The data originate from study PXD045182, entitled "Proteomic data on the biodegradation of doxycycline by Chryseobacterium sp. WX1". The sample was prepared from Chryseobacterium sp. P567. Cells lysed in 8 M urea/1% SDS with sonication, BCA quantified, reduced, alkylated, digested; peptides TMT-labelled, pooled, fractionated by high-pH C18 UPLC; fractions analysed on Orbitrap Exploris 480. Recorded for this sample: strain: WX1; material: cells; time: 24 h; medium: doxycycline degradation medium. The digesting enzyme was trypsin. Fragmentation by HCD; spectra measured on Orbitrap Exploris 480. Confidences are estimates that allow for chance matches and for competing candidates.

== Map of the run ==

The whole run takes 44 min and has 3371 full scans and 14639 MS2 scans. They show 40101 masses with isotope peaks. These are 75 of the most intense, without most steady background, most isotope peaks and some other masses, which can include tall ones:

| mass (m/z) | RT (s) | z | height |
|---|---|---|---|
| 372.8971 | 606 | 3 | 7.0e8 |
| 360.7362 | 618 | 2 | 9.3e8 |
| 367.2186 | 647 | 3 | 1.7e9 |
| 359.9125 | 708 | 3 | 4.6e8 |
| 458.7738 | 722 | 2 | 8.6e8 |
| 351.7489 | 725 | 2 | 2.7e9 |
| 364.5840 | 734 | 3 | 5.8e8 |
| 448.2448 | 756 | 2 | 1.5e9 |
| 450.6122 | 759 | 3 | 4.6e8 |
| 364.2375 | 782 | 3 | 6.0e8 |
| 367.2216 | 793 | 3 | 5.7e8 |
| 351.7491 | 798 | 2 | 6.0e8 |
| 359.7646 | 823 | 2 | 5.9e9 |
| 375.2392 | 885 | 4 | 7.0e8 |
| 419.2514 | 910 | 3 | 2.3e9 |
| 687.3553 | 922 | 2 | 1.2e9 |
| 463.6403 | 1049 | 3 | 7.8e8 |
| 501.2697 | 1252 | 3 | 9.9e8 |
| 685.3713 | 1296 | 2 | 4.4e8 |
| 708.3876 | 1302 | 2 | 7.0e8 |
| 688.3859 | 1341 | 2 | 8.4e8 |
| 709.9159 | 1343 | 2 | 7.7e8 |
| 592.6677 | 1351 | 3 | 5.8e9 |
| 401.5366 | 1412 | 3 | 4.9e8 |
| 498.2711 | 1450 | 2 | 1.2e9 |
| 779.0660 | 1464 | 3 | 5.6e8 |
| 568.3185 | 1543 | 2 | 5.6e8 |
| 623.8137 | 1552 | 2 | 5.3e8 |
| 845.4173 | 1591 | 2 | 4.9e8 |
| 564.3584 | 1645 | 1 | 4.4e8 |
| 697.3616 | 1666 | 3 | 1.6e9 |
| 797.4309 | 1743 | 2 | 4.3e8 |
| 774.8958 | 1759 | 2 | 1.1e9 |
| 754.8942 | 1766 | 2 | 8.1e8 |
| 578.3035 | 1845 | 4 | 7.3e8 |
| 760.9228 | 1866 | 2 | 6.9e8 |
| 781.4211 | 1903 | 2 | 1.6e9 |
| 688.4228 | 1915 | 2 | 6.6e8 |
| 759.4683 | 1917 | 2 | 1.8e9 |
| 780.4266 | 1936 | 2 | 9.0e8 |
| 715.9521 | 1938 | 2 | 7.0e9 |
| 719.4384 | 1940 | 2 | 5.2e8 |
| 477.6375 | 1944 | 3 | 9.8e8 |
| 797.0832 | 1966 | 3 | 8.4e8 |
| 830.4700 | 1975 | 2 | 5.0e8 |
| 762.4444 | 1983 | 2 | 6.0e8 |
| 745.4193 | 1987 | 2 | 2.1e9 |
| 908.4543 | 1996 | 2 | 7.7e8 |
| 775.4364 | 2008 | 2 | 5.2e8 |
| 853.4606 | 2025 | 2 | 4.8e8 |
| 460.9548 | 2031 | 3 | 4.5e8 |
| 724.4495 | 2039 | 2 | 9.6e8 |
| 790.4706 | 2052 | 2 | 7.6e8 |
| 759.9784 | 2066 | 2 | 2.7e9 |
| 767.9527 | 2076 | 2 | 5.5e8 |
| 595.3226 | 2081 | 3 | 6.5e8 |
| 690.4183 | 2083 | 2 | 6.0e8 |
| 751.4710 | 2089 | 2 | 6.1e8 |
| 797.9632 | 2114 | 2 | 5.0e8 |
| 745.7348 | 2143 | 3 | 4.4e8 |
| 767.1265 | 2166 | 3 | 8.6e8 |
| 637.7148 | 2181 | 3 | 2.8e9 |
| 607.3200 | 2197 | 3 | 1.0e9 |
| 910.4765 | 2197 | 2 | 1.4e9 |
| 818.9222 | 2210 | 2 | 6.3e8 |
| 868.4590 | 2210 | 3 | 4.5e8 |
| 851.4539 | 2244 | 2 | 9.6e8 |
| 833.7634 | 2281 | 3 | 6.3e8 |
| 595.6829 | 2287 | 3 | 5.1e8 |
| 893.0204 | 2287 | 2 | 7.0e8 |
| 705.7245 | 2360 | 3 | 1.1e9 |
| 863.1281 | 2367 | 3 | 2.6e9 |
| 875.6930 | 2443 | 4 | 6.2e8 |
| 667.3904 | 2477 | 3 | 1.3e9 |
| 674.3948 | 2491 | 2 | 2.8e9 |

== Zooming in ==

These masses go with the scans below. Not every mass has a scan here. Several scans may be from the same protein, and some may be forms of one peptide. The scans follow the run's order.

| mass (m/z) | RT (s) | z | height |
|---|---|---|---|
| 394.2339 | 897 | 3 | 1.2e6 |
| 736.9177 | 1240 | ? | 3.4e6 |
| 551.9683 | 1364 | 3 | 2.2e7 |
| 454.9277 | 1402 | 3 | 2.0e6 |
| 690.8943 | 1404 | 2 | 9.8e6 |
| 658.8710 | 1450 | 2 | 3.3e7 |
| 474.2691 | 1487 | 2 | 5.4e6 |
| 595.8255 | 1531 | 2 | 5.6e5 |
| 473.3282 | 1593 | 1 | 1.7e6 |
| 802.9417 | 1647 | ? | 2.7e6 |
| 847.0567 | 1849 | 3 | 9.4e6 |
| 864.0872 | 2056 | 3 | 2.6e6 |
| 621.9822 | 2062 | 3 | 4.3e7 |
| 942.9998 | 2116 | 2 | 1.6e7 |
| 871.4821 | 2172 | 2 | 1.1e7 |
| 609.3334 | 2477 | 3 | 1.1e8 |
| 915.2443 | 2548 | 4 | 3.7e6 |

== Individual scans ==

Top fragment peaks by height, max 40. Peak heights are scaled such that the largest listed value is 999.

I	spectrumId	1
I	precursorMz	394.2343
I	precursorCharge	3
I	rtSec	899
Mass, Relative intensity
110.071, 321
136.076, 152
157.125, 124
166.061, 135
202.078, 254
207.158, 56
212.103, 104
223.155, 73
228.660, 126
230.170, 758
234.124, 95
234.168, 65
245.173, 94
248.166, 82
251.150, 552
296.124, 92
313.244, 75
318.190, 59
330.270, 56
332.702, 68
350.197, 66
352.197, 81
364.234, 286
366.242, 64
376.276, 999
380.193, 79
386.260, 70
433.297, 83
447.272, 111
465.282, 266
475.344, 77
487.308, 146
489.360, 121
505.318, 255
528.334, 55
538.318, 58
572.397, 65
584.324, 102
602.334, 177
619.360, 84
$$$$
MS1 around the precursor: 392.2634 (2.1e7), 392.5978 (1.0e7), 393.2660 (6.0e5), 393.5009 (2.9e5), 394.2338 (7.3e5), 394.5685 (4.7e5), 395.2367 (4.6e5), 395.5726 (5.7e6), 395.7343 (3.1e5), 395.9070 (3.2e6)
Ranking:
1) IHITPNEK(tmt) | firm, 99%
Source protein: Carbon-nitrogen hydrolase (EU348_09445, A0A411DM01, Chryseobacterium indologenes)
Peak identities:
ion	m/z
Imm-H	110.07
internal-PN	212.10
a2	223.16
cleaved tag	230.17
b2	251.15
y4-NH3++	350.20
internal-HIT	352.20
b3	364.23
y1	376.28
b4-H2O	447.27
b4	465.28
y2-H2O	487.31
y2	505.32
y3-NH3	602.33
y3	619.36

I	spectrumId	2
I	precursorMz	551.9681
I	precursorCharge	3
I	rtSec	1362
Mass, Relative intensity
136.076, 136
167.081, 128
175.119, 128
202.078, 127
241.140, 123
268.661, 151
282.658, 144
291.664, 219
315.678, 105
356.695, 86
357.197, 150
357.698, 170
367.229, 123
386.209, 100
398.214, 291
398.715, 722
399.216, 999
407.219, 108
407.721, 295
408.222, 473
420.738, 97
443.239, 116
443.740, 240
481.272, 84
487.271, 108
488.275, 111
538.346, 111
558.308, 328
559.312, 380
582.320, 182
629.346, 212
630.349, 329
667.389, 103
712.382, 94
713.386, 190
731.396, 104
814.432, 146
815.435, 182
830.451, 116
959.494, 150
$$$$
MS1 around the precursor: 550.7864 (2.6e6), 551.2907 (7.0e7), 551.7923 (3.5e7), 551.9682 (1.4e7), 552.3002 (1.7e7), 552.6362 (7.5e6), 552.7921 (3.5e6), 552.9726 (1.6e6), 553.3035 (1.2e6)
Ranking:
1) (tmt)-HNTIEYEIIHR | firm, 99%
Source protein: Peptide chain release factor H (EU348_13450, A0A411DP38, Chryseobacterium indologenes)
Peak identities:
ion	m/z
Imm-Y	136.08
y1	175.12
b2++	241.14
b3-H2O++	282.66
b3++	291.66
b1	367.23
y6-NH3++	407.22
b2	481.27
y4	538.35
b3	582.32
y5	667.39
y6	830.45
y7	959.49

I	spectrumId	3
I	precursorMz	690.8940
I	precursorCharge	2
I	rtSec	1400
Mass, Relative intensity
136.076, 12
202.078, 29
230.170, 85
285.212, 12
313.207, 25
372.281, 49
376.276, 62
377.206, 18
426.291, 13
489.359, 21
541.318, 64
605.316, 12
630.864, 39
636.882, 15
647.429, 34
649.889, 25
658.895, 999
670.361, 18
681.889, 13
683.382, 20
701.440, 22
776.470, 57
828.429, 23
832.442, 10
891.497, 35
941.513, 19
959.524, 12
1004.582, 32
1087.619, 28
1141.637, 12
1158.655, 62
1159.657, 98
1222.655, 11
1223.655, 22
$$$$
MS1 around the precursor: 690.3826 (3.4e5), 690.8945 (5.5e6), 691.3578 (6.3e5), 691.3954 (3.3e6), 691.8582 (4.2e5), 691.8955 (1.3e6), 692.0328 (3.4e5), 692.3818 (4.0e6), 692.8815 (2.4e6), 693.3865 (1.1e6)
Ranking:
1) (tmt)-M(ox)IDEGTIK(tmt) | good, 85%
Source protein: Gliding motility lipoprotein GldJ (gldJ, A0A411DIU1, Chryseobacterium indologenes)
Peak identities:
ion	m/z
cleaved tag	230.17
y1	376.28
b1	377.21
b2-CH4SO	426.29
y2	489.36
b3-CH4SO	541.32
b3	605.32
y4	647.43
p-CH4SO++	658.90
b4-CH4SO	670.36
p-H2O++	681.89
y5	776.47
b6-CH4SO	828.43
y6	891.50
b7-CH4SO	941.51
y7	1004.58

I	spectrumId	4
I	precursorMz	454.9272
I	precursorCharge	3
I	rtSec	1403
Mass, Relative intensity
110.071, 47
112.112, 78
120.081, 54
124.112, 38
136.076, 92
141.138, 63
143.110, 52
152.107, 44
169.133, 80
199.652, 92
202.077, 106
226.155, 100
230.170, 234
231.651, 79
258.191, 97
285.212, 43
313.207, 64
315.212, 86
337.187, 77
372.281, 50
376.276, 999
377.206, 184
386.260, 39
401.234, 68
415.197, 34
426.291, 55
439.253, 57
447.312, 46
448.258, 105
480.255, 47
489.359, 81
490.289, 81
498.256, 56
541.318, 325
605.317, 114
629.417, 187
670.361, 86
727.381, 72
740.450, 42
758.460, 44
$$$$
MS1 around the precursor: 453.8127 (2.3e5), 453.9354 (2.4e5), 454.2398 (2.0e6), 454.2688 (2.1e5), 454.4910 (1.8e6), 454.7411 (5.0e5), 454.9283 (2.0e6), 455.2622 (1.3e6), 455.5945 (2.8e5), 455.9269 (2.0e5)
Compared with scan 3, the neutral mass is about 18.01 Da lighter. Recurring here: that scan's b1, b3, y1 and y2. Shifted by that mass: that scan's y4 to 629.42, y5 to 758.46.
Ranking:
1) (tmt)-M(ox)IDEGT(-h2o)IK(tmt) | good, 85%
Source protein: Gliding motility lipoprotein GldJ (gldJ, A0A411DIU1, Chryseobacterium indologenes)
Peak identities:
ion	m/z
cleaved tag	230.17
y4++	315.21
y1	376.28
b1	377.21
b2-CH4SO	426.29
y2	489.36
b2	490.29
b3-CH4SO	541.32
b3	605.32
y4	629.42
b4-CH4SO	670.36
b5-CH4SO	727.38
y5-H2O	740.45
y5	758.46

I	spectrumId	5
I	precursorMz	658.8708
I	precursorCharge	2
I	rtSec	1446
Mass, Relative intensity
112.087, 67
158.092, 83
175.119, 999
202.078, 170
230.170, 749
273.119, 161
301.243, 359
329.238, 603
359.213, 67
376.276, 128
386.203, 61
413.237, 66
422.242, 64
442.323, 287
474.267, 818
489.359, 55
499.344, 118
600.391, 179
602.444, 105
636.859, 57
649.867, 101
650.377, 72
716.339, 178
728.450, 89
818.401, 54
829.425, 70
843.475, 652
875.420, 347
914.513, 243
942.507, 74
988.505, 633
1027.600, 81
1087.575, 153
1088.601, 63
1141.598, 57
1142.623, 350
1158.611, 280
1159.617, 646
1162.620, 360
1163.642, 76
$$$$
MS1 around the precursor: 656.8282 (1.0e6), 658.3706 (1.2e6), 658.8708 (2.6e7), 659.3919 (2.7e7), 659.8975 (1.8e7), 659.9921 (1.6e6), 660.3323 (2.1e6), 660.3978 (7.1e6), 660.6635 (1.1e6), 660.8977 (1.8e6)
Ranking:
1) (tmt)-VIGTQDALDR | firm, 99%
Source protein: DNA gyrase subunit A (gyrA, A0A411DIH4, Chryseobacterium indologenes)
Peak identities:
ion	m/z
Imm-R-NH3	112.09
y1-NH3	158.09
y1	175.12
cleaved tag	230.17
y2-NH3	273.12
a1	301.24
b1	329.24
y3-NH3	386.20
b2	442.32
y4	474.27
b3	499.34
b4	600.39
p-H2O++	649.87
b5	728.45
y7	818.40
b6	843.48
y8	875.42
b7	914.51
y9	988.51
b8	1027.60
b9	1142.62

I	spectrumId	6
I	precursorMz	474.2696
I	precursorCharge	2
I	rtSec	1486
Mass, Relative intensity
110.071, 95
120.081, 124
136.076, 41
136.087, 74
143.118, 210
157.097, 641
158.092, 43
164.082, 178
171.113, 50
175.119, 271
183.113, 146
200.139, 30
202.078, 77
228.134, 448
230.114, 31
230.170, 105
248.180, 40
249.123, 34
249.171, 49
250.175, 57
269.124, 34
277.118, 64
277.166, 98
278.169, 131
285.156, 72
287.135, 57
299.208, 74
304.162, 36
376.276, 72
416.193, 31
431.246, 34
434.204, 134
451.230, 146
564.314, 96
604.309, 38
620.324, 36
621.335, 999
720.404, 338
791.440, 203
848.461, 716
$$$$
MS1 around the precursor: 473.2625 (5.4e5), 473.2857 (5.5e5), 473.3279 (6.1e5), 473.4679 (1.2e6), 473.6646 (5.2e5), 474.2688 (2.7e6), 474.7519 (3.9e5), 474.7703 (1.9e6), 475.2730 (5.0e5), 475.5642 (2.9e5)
Ranking:
1) VGAVGIFER | firm, 99%
Source protein: N-acetyltransferase (EG352_15170, A0AAD0YY82, Chryseobacterium indologenes)
Peak identities:
ion	m/z
Imm-F	120.08
internal-AV-CO	143.12
b2	157.10
y1-NH3	158.09
internal-AV	171.11
y1	175.12
a3	200.14
b3	228.13
internal-FE-CO	249.12
internal-FE	277.12
internal-GAVG	285.16
y2-NH3	287.14
y2	304.16
y3-NH3	434.20
y3	451.23
y4	564.31
y5-NH3	604.31
y5	621.34
y6	720.40
y7	791.44
y8	848.46

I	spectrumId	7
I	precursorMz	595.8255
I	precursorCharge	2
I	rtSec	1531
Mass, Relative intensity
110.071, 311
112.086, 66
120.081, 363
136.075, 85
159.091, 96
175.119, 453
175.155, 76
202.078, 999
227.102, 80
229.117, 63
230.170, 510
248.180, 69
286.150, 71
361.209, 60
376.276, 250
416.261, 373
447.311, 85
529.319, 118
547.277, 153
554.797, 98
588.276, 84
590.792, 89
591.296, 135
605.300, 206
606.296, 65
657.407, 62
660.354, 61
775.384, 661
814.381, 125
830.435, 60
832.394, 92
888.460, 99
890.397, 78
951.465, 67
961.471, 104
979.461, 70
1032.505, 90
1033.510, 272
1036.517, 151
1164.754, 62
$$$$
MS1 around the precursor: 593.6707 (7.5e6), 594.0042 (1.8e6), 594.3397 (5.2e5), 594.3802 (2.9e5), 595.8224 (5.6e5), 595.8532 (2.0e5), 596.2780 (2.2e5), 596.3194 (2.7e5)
Ranking:
1) (tmt)-MGEIDIQR | firm, 99%
Source protein: Tryptophan synthase beta chain (trpB, A0A411DLQ0, Chryseobacterium indologenes)
Peak identities:
ion	m/z
Imm-R-NH3	112.09
y1	175.12
cleaved tag	230.17
y2-NH3	286.15
b1	361.21
y3	416.26
b3	547.28
b4	660.35
b5	775.38
y7	830.44
b6	888.46

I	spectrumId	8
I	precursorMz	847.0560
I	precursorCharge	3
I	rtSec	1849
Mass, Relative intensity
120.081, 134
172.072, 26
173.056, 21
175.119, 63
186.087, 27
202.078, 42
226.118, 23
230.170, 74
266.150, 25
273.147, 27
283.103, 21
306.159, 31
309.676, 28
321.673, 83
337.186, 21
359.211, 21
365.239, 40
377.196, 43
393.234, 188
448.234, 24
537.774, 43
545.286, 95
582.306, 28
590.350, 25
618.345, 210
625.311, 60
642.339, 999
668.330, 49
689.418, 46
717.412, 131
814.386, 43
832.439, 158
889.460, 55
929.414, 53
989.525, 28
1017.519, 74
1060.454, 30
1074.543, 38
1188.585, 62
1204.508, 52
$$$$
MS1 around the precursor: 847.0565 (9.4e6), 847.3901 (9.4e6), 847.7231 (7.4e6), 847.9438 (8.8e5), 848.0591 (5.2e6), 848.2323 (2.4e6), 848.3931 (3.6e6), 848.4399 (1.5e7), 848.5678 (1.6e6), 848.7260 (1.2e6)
Ranking:
1) (tmt)-YPQVDGQGNFGSMDGDPPAAMR | firm, 99%
Source protein: DNA gyrase subunit A (gyrA, A0A411DIH4, Chryseobacterium indologenes)
Peak identities:
ion	m/z
Imm-F	120.08
internal-GN	172.07
internal-DG	173.06
y1	175.12
internal-GQ	186.09
internal-PQ	226.12
cleaved tag	230.17
internal-PPA	266.15
y5++	273.15
y2	306.16
y6++	321.67
internal-PPAA	337.19
a1	365.24
y3	377.20
b1	393.23
y4	448.23
y5	545.29
a3	590.35
b3	618.35
y6-NH3	625.31
y6	642.34
a4	689.42
b4	717.41
y8	814.39
b5	832.44
b6	889.46
y9	929.41
a7	989.53
b7	1017.52
y10	1060.45
b8	1074.54
b9	1188.59
y12	1204.51

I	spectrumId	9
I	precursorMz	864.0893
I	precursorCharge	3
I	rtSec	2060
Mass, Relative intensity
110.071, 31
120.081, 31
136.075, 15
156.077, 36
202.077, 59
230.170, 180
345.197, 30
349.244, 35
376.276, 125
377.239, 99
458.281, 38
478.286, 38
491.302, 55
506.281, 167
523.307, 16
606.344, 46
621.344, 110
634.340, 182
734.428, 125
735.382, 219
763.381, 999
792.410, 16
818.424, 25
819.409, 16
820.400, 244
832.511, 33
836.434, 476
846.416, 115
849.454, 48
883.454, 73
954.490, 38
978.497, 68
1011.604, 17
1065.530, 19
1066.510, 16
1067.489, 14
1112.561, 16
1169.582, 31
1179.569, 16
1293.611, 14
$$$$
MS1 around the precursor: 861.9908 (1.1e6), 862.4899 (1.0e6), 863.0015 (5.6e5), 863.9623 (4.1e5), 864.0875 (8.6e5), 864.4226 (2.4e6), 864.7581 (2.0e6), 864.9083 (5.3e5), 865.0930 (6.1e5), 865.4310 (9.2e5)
Ranking:
1) (tmt)-DLYIN(deam)ESNNQGGTAFNMDK(tmt) | firm, 99%
Source protein: Gliding motility lipoprotein GldJ (gldJ, A0A411DIU1, Chryseobacterium indologenes)
Peak identities:
ion	m/z
Imm-F	120.08
Imm-Y	136.08
cleaved tag	230.17
b1	345.20
y1	376.28
b2	458.28
y2	491.30
b3	621.34
b4	734.43
b5	849.45
y5	883.45
y6	954.49
b6	978.50
b7	1065.53
y8	1112.56
y9	1169.58
b8	1179.57
b9	1293.61

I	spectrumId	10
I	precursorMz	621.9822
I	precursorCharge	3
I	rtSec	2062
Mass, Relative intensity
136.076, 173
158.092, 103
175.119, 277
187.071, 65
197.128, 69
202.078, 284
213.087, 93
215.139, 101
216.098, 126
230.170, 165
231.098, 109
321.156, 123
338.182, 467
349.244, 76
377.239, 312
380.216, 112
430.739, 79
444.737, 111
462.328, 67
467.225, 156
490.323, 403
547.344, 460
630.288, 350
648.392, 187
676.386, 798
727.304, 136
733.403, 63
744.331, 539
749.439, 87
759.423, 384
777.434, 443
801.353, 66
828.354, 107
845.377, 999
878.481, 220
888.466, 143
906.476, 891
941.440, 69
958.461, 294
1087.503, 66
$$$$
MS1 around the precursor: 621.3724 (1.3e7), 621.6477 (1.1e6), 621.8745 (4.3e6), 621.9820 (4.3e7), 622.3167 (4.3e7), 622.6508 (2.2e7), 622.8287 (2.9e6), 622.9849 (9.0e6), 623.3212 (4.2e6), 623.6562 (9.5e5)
Ranking:
1) (tmt)-FIGETEITNYEYR | firm, 99%
Source protein: Gliding motility lipoprotein GldJ (gldJ, A0A411DIU1, Chryseobacterium indologenes)
Peak identities:
ion	m/z
Imm-Y	136.08
y1-NH3	158.09
y1	175.12
internal-GE	187.07
internal-IT-H2O	197.13
internal-ET-H2O	213.09
internal-IT	215.14
internal-TN	216.10
cleaved tag	230.17
internal-ET	231.10
y2-NH3	321.16
y2	338.18
a1	349.24
b1	377.24
a2	462.33
y3	467.23
b2	490.32
b3	547.34
y4	630.29
a4	648.39
b4	676.39
y5-NH3	727.30
y5	744.33
a5	749.44
b5-H2O	759.42
b5	777.43
y6-NH3	828.35
y6	845.38
a6	878.48
b6-H2O	888.47
b6	906.48
y7-NH3	941.44
y7	958.46
y8	1087.50

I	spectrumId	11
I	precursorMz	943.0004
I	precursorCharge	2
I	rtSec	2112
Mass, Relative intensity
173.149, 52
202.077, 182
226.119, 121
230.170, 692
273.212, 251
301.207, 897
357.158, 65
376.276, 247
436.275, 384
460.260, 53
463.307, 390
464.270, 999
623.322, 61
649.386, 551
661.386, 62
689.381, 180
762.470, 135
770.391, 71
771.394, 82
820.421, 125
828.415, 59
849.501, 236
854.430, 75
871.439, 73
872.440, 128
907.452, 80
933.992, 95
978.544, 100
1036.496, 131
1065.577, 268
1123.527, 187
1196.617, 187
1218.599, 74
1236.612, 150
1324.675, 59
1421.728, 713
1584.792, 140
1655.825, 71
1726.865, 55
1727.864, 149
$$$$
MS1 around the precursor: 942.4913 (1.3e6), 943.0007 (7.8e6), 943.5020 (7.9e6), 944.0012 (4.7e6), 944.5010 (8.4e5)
Ranking:
1) (tmt)-AYPQMSESIWSK(tmt) | firm, 99%
Source protein: Carbon-nitrogen hydrolase (EU348_09445, A0A411DM01, Chryseobacterium indologenes)
Peak identities:
ion	m/z
internal-PQ	226.12
cleaved tag	230.17
a1	273.21
b1	301.21
internal-PQM	357.16
y1	376.28
a2	436.28
y2	463.31
b2	464.27
y3	649.39
a4	661.39
b4	689.38
y4	762.47
b5	820.42
y5	849.50
b6	907.45
p-H2O++	933.99
y6	978.54
b7	1036.50
y7	1065.58
b8	1123.53
y8	1196.62
b9-H2O	1218.60
b9	1236.61
y9	1324.68
y10	1421.73
y11	1584.79

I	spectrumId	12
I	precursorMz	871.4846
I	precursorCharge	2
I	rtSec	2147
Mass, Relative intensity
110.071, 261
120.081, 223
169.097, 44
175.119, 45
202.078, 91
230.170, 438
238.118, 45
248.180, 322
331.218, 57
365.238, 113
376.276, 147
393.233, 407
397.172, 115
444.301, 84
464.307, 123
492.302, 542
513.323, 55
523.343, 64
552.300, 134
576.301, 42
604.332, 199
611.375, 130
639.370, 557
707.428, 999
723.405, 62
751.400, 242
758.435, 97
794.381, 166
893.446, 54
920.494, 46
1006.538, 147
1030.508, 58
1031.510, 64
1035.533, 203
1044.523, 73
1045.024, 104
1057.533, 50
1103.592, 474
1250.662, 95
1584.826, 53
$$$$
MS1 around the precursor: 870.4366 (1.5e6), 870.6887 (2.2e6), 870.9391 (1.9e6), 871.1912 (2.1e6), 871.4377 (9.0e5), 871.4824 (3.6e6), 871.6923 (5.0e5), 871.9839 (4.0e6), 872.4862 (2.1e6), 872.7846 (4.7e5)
Ranking:
1) (tmt)-YVFPPSDPSFK(tmt) | firm, 99%
Source protein: Gliding motility lipoprotein GldJ (gldJ, A0A411DIU1, Chryseobacterium indologenes)
Peak identities:
ion	m/z
Imm-F	120.08
cleaved tag	230.17
a1	365.24
y1	376.28
b1	393.23
internal-PPSD	397.17
a2	464.31
b2	492.30
y2	523.34
y8++	552.30
a3	611.38
b3	639.37
y4	707.43
y7	1006.54
b7	1035.53
y8	1103.59
y9	1250.66

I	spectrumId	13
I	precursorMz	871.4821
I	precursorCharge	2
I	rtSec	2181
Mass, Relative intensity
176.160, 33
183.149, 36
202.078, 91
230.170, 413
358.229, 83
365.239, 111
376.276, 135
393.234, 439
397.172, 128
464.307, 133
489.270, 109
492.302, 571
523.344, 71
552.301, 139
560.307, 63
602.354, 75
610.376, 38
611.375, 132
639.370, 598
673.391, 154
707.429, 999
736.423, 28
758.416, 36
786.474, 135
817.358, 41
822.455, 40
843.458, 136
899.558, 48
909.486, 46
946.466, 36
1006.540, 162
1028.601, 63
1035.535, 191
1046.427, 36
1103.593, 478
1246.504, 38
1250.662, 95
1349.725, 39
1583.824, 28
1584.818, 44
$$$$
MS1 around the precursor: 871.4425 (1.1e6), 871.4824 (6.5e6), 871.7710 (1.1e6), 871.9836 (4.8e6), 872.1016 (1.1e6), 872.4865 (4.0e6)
Same precursor as scan 12. Recurring here: scan 12's b7, y1, y2, y4, y7, y8, y8++ and y9.
Ranking:
1) (tmt)-YVFPPSDPSFK(tmt) | firm, 99%
Source protein: Gliding motility lipoprotein GldJ (gldJ, A0A411DIU1, Chryseobacterium indologenes)
Peak identities:
ion	m/z
cleaved tag	230.17
a1	365.24
y1	376.28
b1	393.23
internal-PPSD	397.17
a2	464.31
b2	492.30
y2	523.34
y8++	552.30
y3	610.38
a3	611.38
b3	639.37
y4	707.43
b4	736.42
y5	822.46
y6	909.49
y7	1006.54
b7	1035.54
y8	1103.59
y9	1250.66
y10	1349.73

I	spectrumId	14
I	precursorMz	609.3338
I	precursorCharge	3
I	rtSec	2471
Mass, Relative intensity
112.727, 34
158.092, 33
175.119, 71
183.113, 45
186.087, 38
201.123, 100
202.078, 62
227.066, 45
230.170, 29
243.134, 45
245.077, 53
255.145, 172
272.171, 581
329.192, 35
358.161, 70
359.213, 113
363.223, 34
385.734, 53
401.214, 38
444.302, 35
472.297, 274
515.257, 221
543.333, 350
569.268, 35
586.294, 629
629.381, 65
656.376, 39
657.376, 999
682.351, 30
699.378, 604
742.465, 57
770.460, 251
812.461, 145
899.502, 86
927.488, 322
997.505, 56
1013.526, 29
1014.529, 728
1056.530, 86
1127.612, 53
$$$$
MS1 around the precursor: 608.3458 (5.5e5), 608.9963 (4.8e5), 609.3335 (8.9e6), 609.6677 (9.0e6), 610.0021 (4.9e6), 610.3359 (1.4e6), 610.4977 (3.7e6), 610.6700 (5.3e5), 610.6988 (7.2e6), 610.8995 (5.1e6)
Ranking:
1) (tmt)-EIANLEDILANEPR | firm, 99%
Source protein: DNA gyrase subunit A (gyrA, A0A411DIH4, Chryseobacterium indologenes)
Peak identities:
ion	m/z
y1-NH3	158.09
y1	175.12
internal-AN	186.09
internal-ED-H2O	227.07
cleaved tag	230.17
internal-LE	243.13
internal-ED	245.08
y2-NH3	255.15
y2	272.17
internal-LED	358.16
b1	359.21
y3	401.21
a2	444.30
b2	472.30
y4	515.26
b3	543.33
y5-NH3	569.27
y5	586.29
a4	629.38
b4	657.38
y6-NH3	682.35
y6	699.38
a5	742.47
b5	770.46
y7	812.46
b6	899.50
y8	927.49
b7-NH3	997.51
b7	1014.53
y9	1056.53
b8	1127.61

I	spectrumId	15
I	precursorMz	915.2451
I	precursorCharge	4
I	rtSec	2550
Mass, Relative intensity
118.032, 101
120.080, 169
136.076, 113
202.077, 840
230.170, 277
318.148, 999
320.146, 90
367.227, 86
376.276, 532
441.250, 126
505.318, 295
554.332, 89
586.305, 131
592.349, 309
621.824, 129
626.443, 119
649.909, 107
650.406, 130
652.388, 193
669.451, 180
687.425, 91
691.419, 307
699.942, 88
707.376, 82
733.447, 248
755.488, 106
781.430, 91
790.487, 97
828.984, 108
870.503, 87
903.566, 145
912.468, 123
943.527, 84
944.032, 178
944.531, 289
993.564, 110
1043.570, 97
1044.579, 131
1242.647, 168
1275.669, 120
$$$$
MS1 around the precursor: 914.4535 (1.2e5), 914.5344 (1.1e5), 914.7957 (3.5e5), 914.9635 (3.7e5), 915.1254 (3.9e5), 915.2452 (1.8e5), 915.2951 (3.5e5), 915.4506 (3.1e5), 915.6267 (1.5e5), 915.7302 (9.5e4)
Ranking:
1) (tmt)-GILLEDGDEAIGMIVVNDVENETVLVVSEK(tmt) | good, 90%
Source protein: DNA gyrase subunit A (gyrA, A0A411DIH4, Chryseobacterium indologenes)
Peak identities:
ion	m/z
cleaved tag	230.17
y1	376.28
y2	505.32
y3	592.35
b4	626.44
y4	691.42
b5	755.49
y5	790.49
y6	903.57
b10	1242.65

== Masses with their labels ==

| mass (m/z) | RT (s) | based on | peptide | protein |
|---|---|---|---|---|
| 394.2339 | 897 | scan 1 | IHITPNEK(tmt) | Carbon-nitrogen hydrolase (A0A411DM01) |
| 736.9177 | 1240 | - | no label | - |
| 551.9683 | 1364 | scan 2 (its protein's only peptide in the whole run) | (tmt)-HNTIEYEIIHR | Peptide chain release factor H (A0A411DP38) (rests on one peptide) |
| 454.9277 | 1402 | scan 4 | (tmt)-M(ox)IDEGT(-h2o)IK(tmt) | gldJ |
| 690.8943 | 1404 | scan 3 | (tmt)-M(ox)IDEGTIK(tmt) | gldJ |
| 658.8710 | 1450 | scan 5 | (tmt)-VIGTQDALDR | gyrA |
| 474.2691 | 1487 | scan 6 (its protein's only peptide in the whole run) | VGAVGIFER | N-acetyltransferase (A0AAD0YY82) (rests on one peptide) |
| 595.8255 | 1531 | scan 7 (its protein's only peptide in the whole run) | (tmt)-MGEIDIQR | trpB (rests on one peptide) |
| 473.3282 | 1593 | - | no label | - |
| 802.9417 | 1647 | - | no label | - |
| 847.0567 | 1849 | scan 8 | (tmt)-YPQVDGQGNFGSMDGDPPAAMR | gyrA |
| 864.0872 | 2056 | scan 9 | (tmt)-DLYIN(deam)ESNNQGGTAFNMDK(tmt) | gldJ |
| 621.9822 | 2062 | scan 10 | (tmt)-FIGETEITNYEYR | gldJ |
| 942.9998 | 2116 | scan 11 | (tmt)-AYPQMSESIWSK(tmt) | Carbon-nitrogen hydrolase (A0A411DM01) |
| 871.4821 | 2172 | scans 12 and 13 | (tmt)-YVFPPSDPSFK(tmt) | gldJ |
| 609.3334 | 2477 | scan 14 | (tmt)-EIANLEDILANEPR | gyrA |
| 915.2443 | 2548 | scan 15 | (tmt)-GILLEDGDEAIGMIVVNDVENETVLVVSEK(tmt) | gyrA |

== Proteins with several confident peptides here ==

- Scans 1 and 11: 2 peptides of Carbon-nitrogen hydrolase (EU348_09445, A0A411DM01, Chryseobacterium indologenes). These scans cover residues 23-34 and 334-341 of its 500 residues.
- Scans 3, 4, 9, 10, 12 and 13: 4 peptides of Gliding motility lipoprotein GldJ (gldJ, A0A411DIU1, Chryseobacterium indologenes). These scans cover residues 98-110, 118-128, 198-216 and 391-398 of its 533 residues.
- Scans 5, 8, 14 and 15: 4 peptides of DNA gyrase subunit A (gyrA, A0A411DIH4, Chryseobacterium indologenes). These scans cover residues 100-121, 384-393, 451-464 and 695-724 of its 864 residues.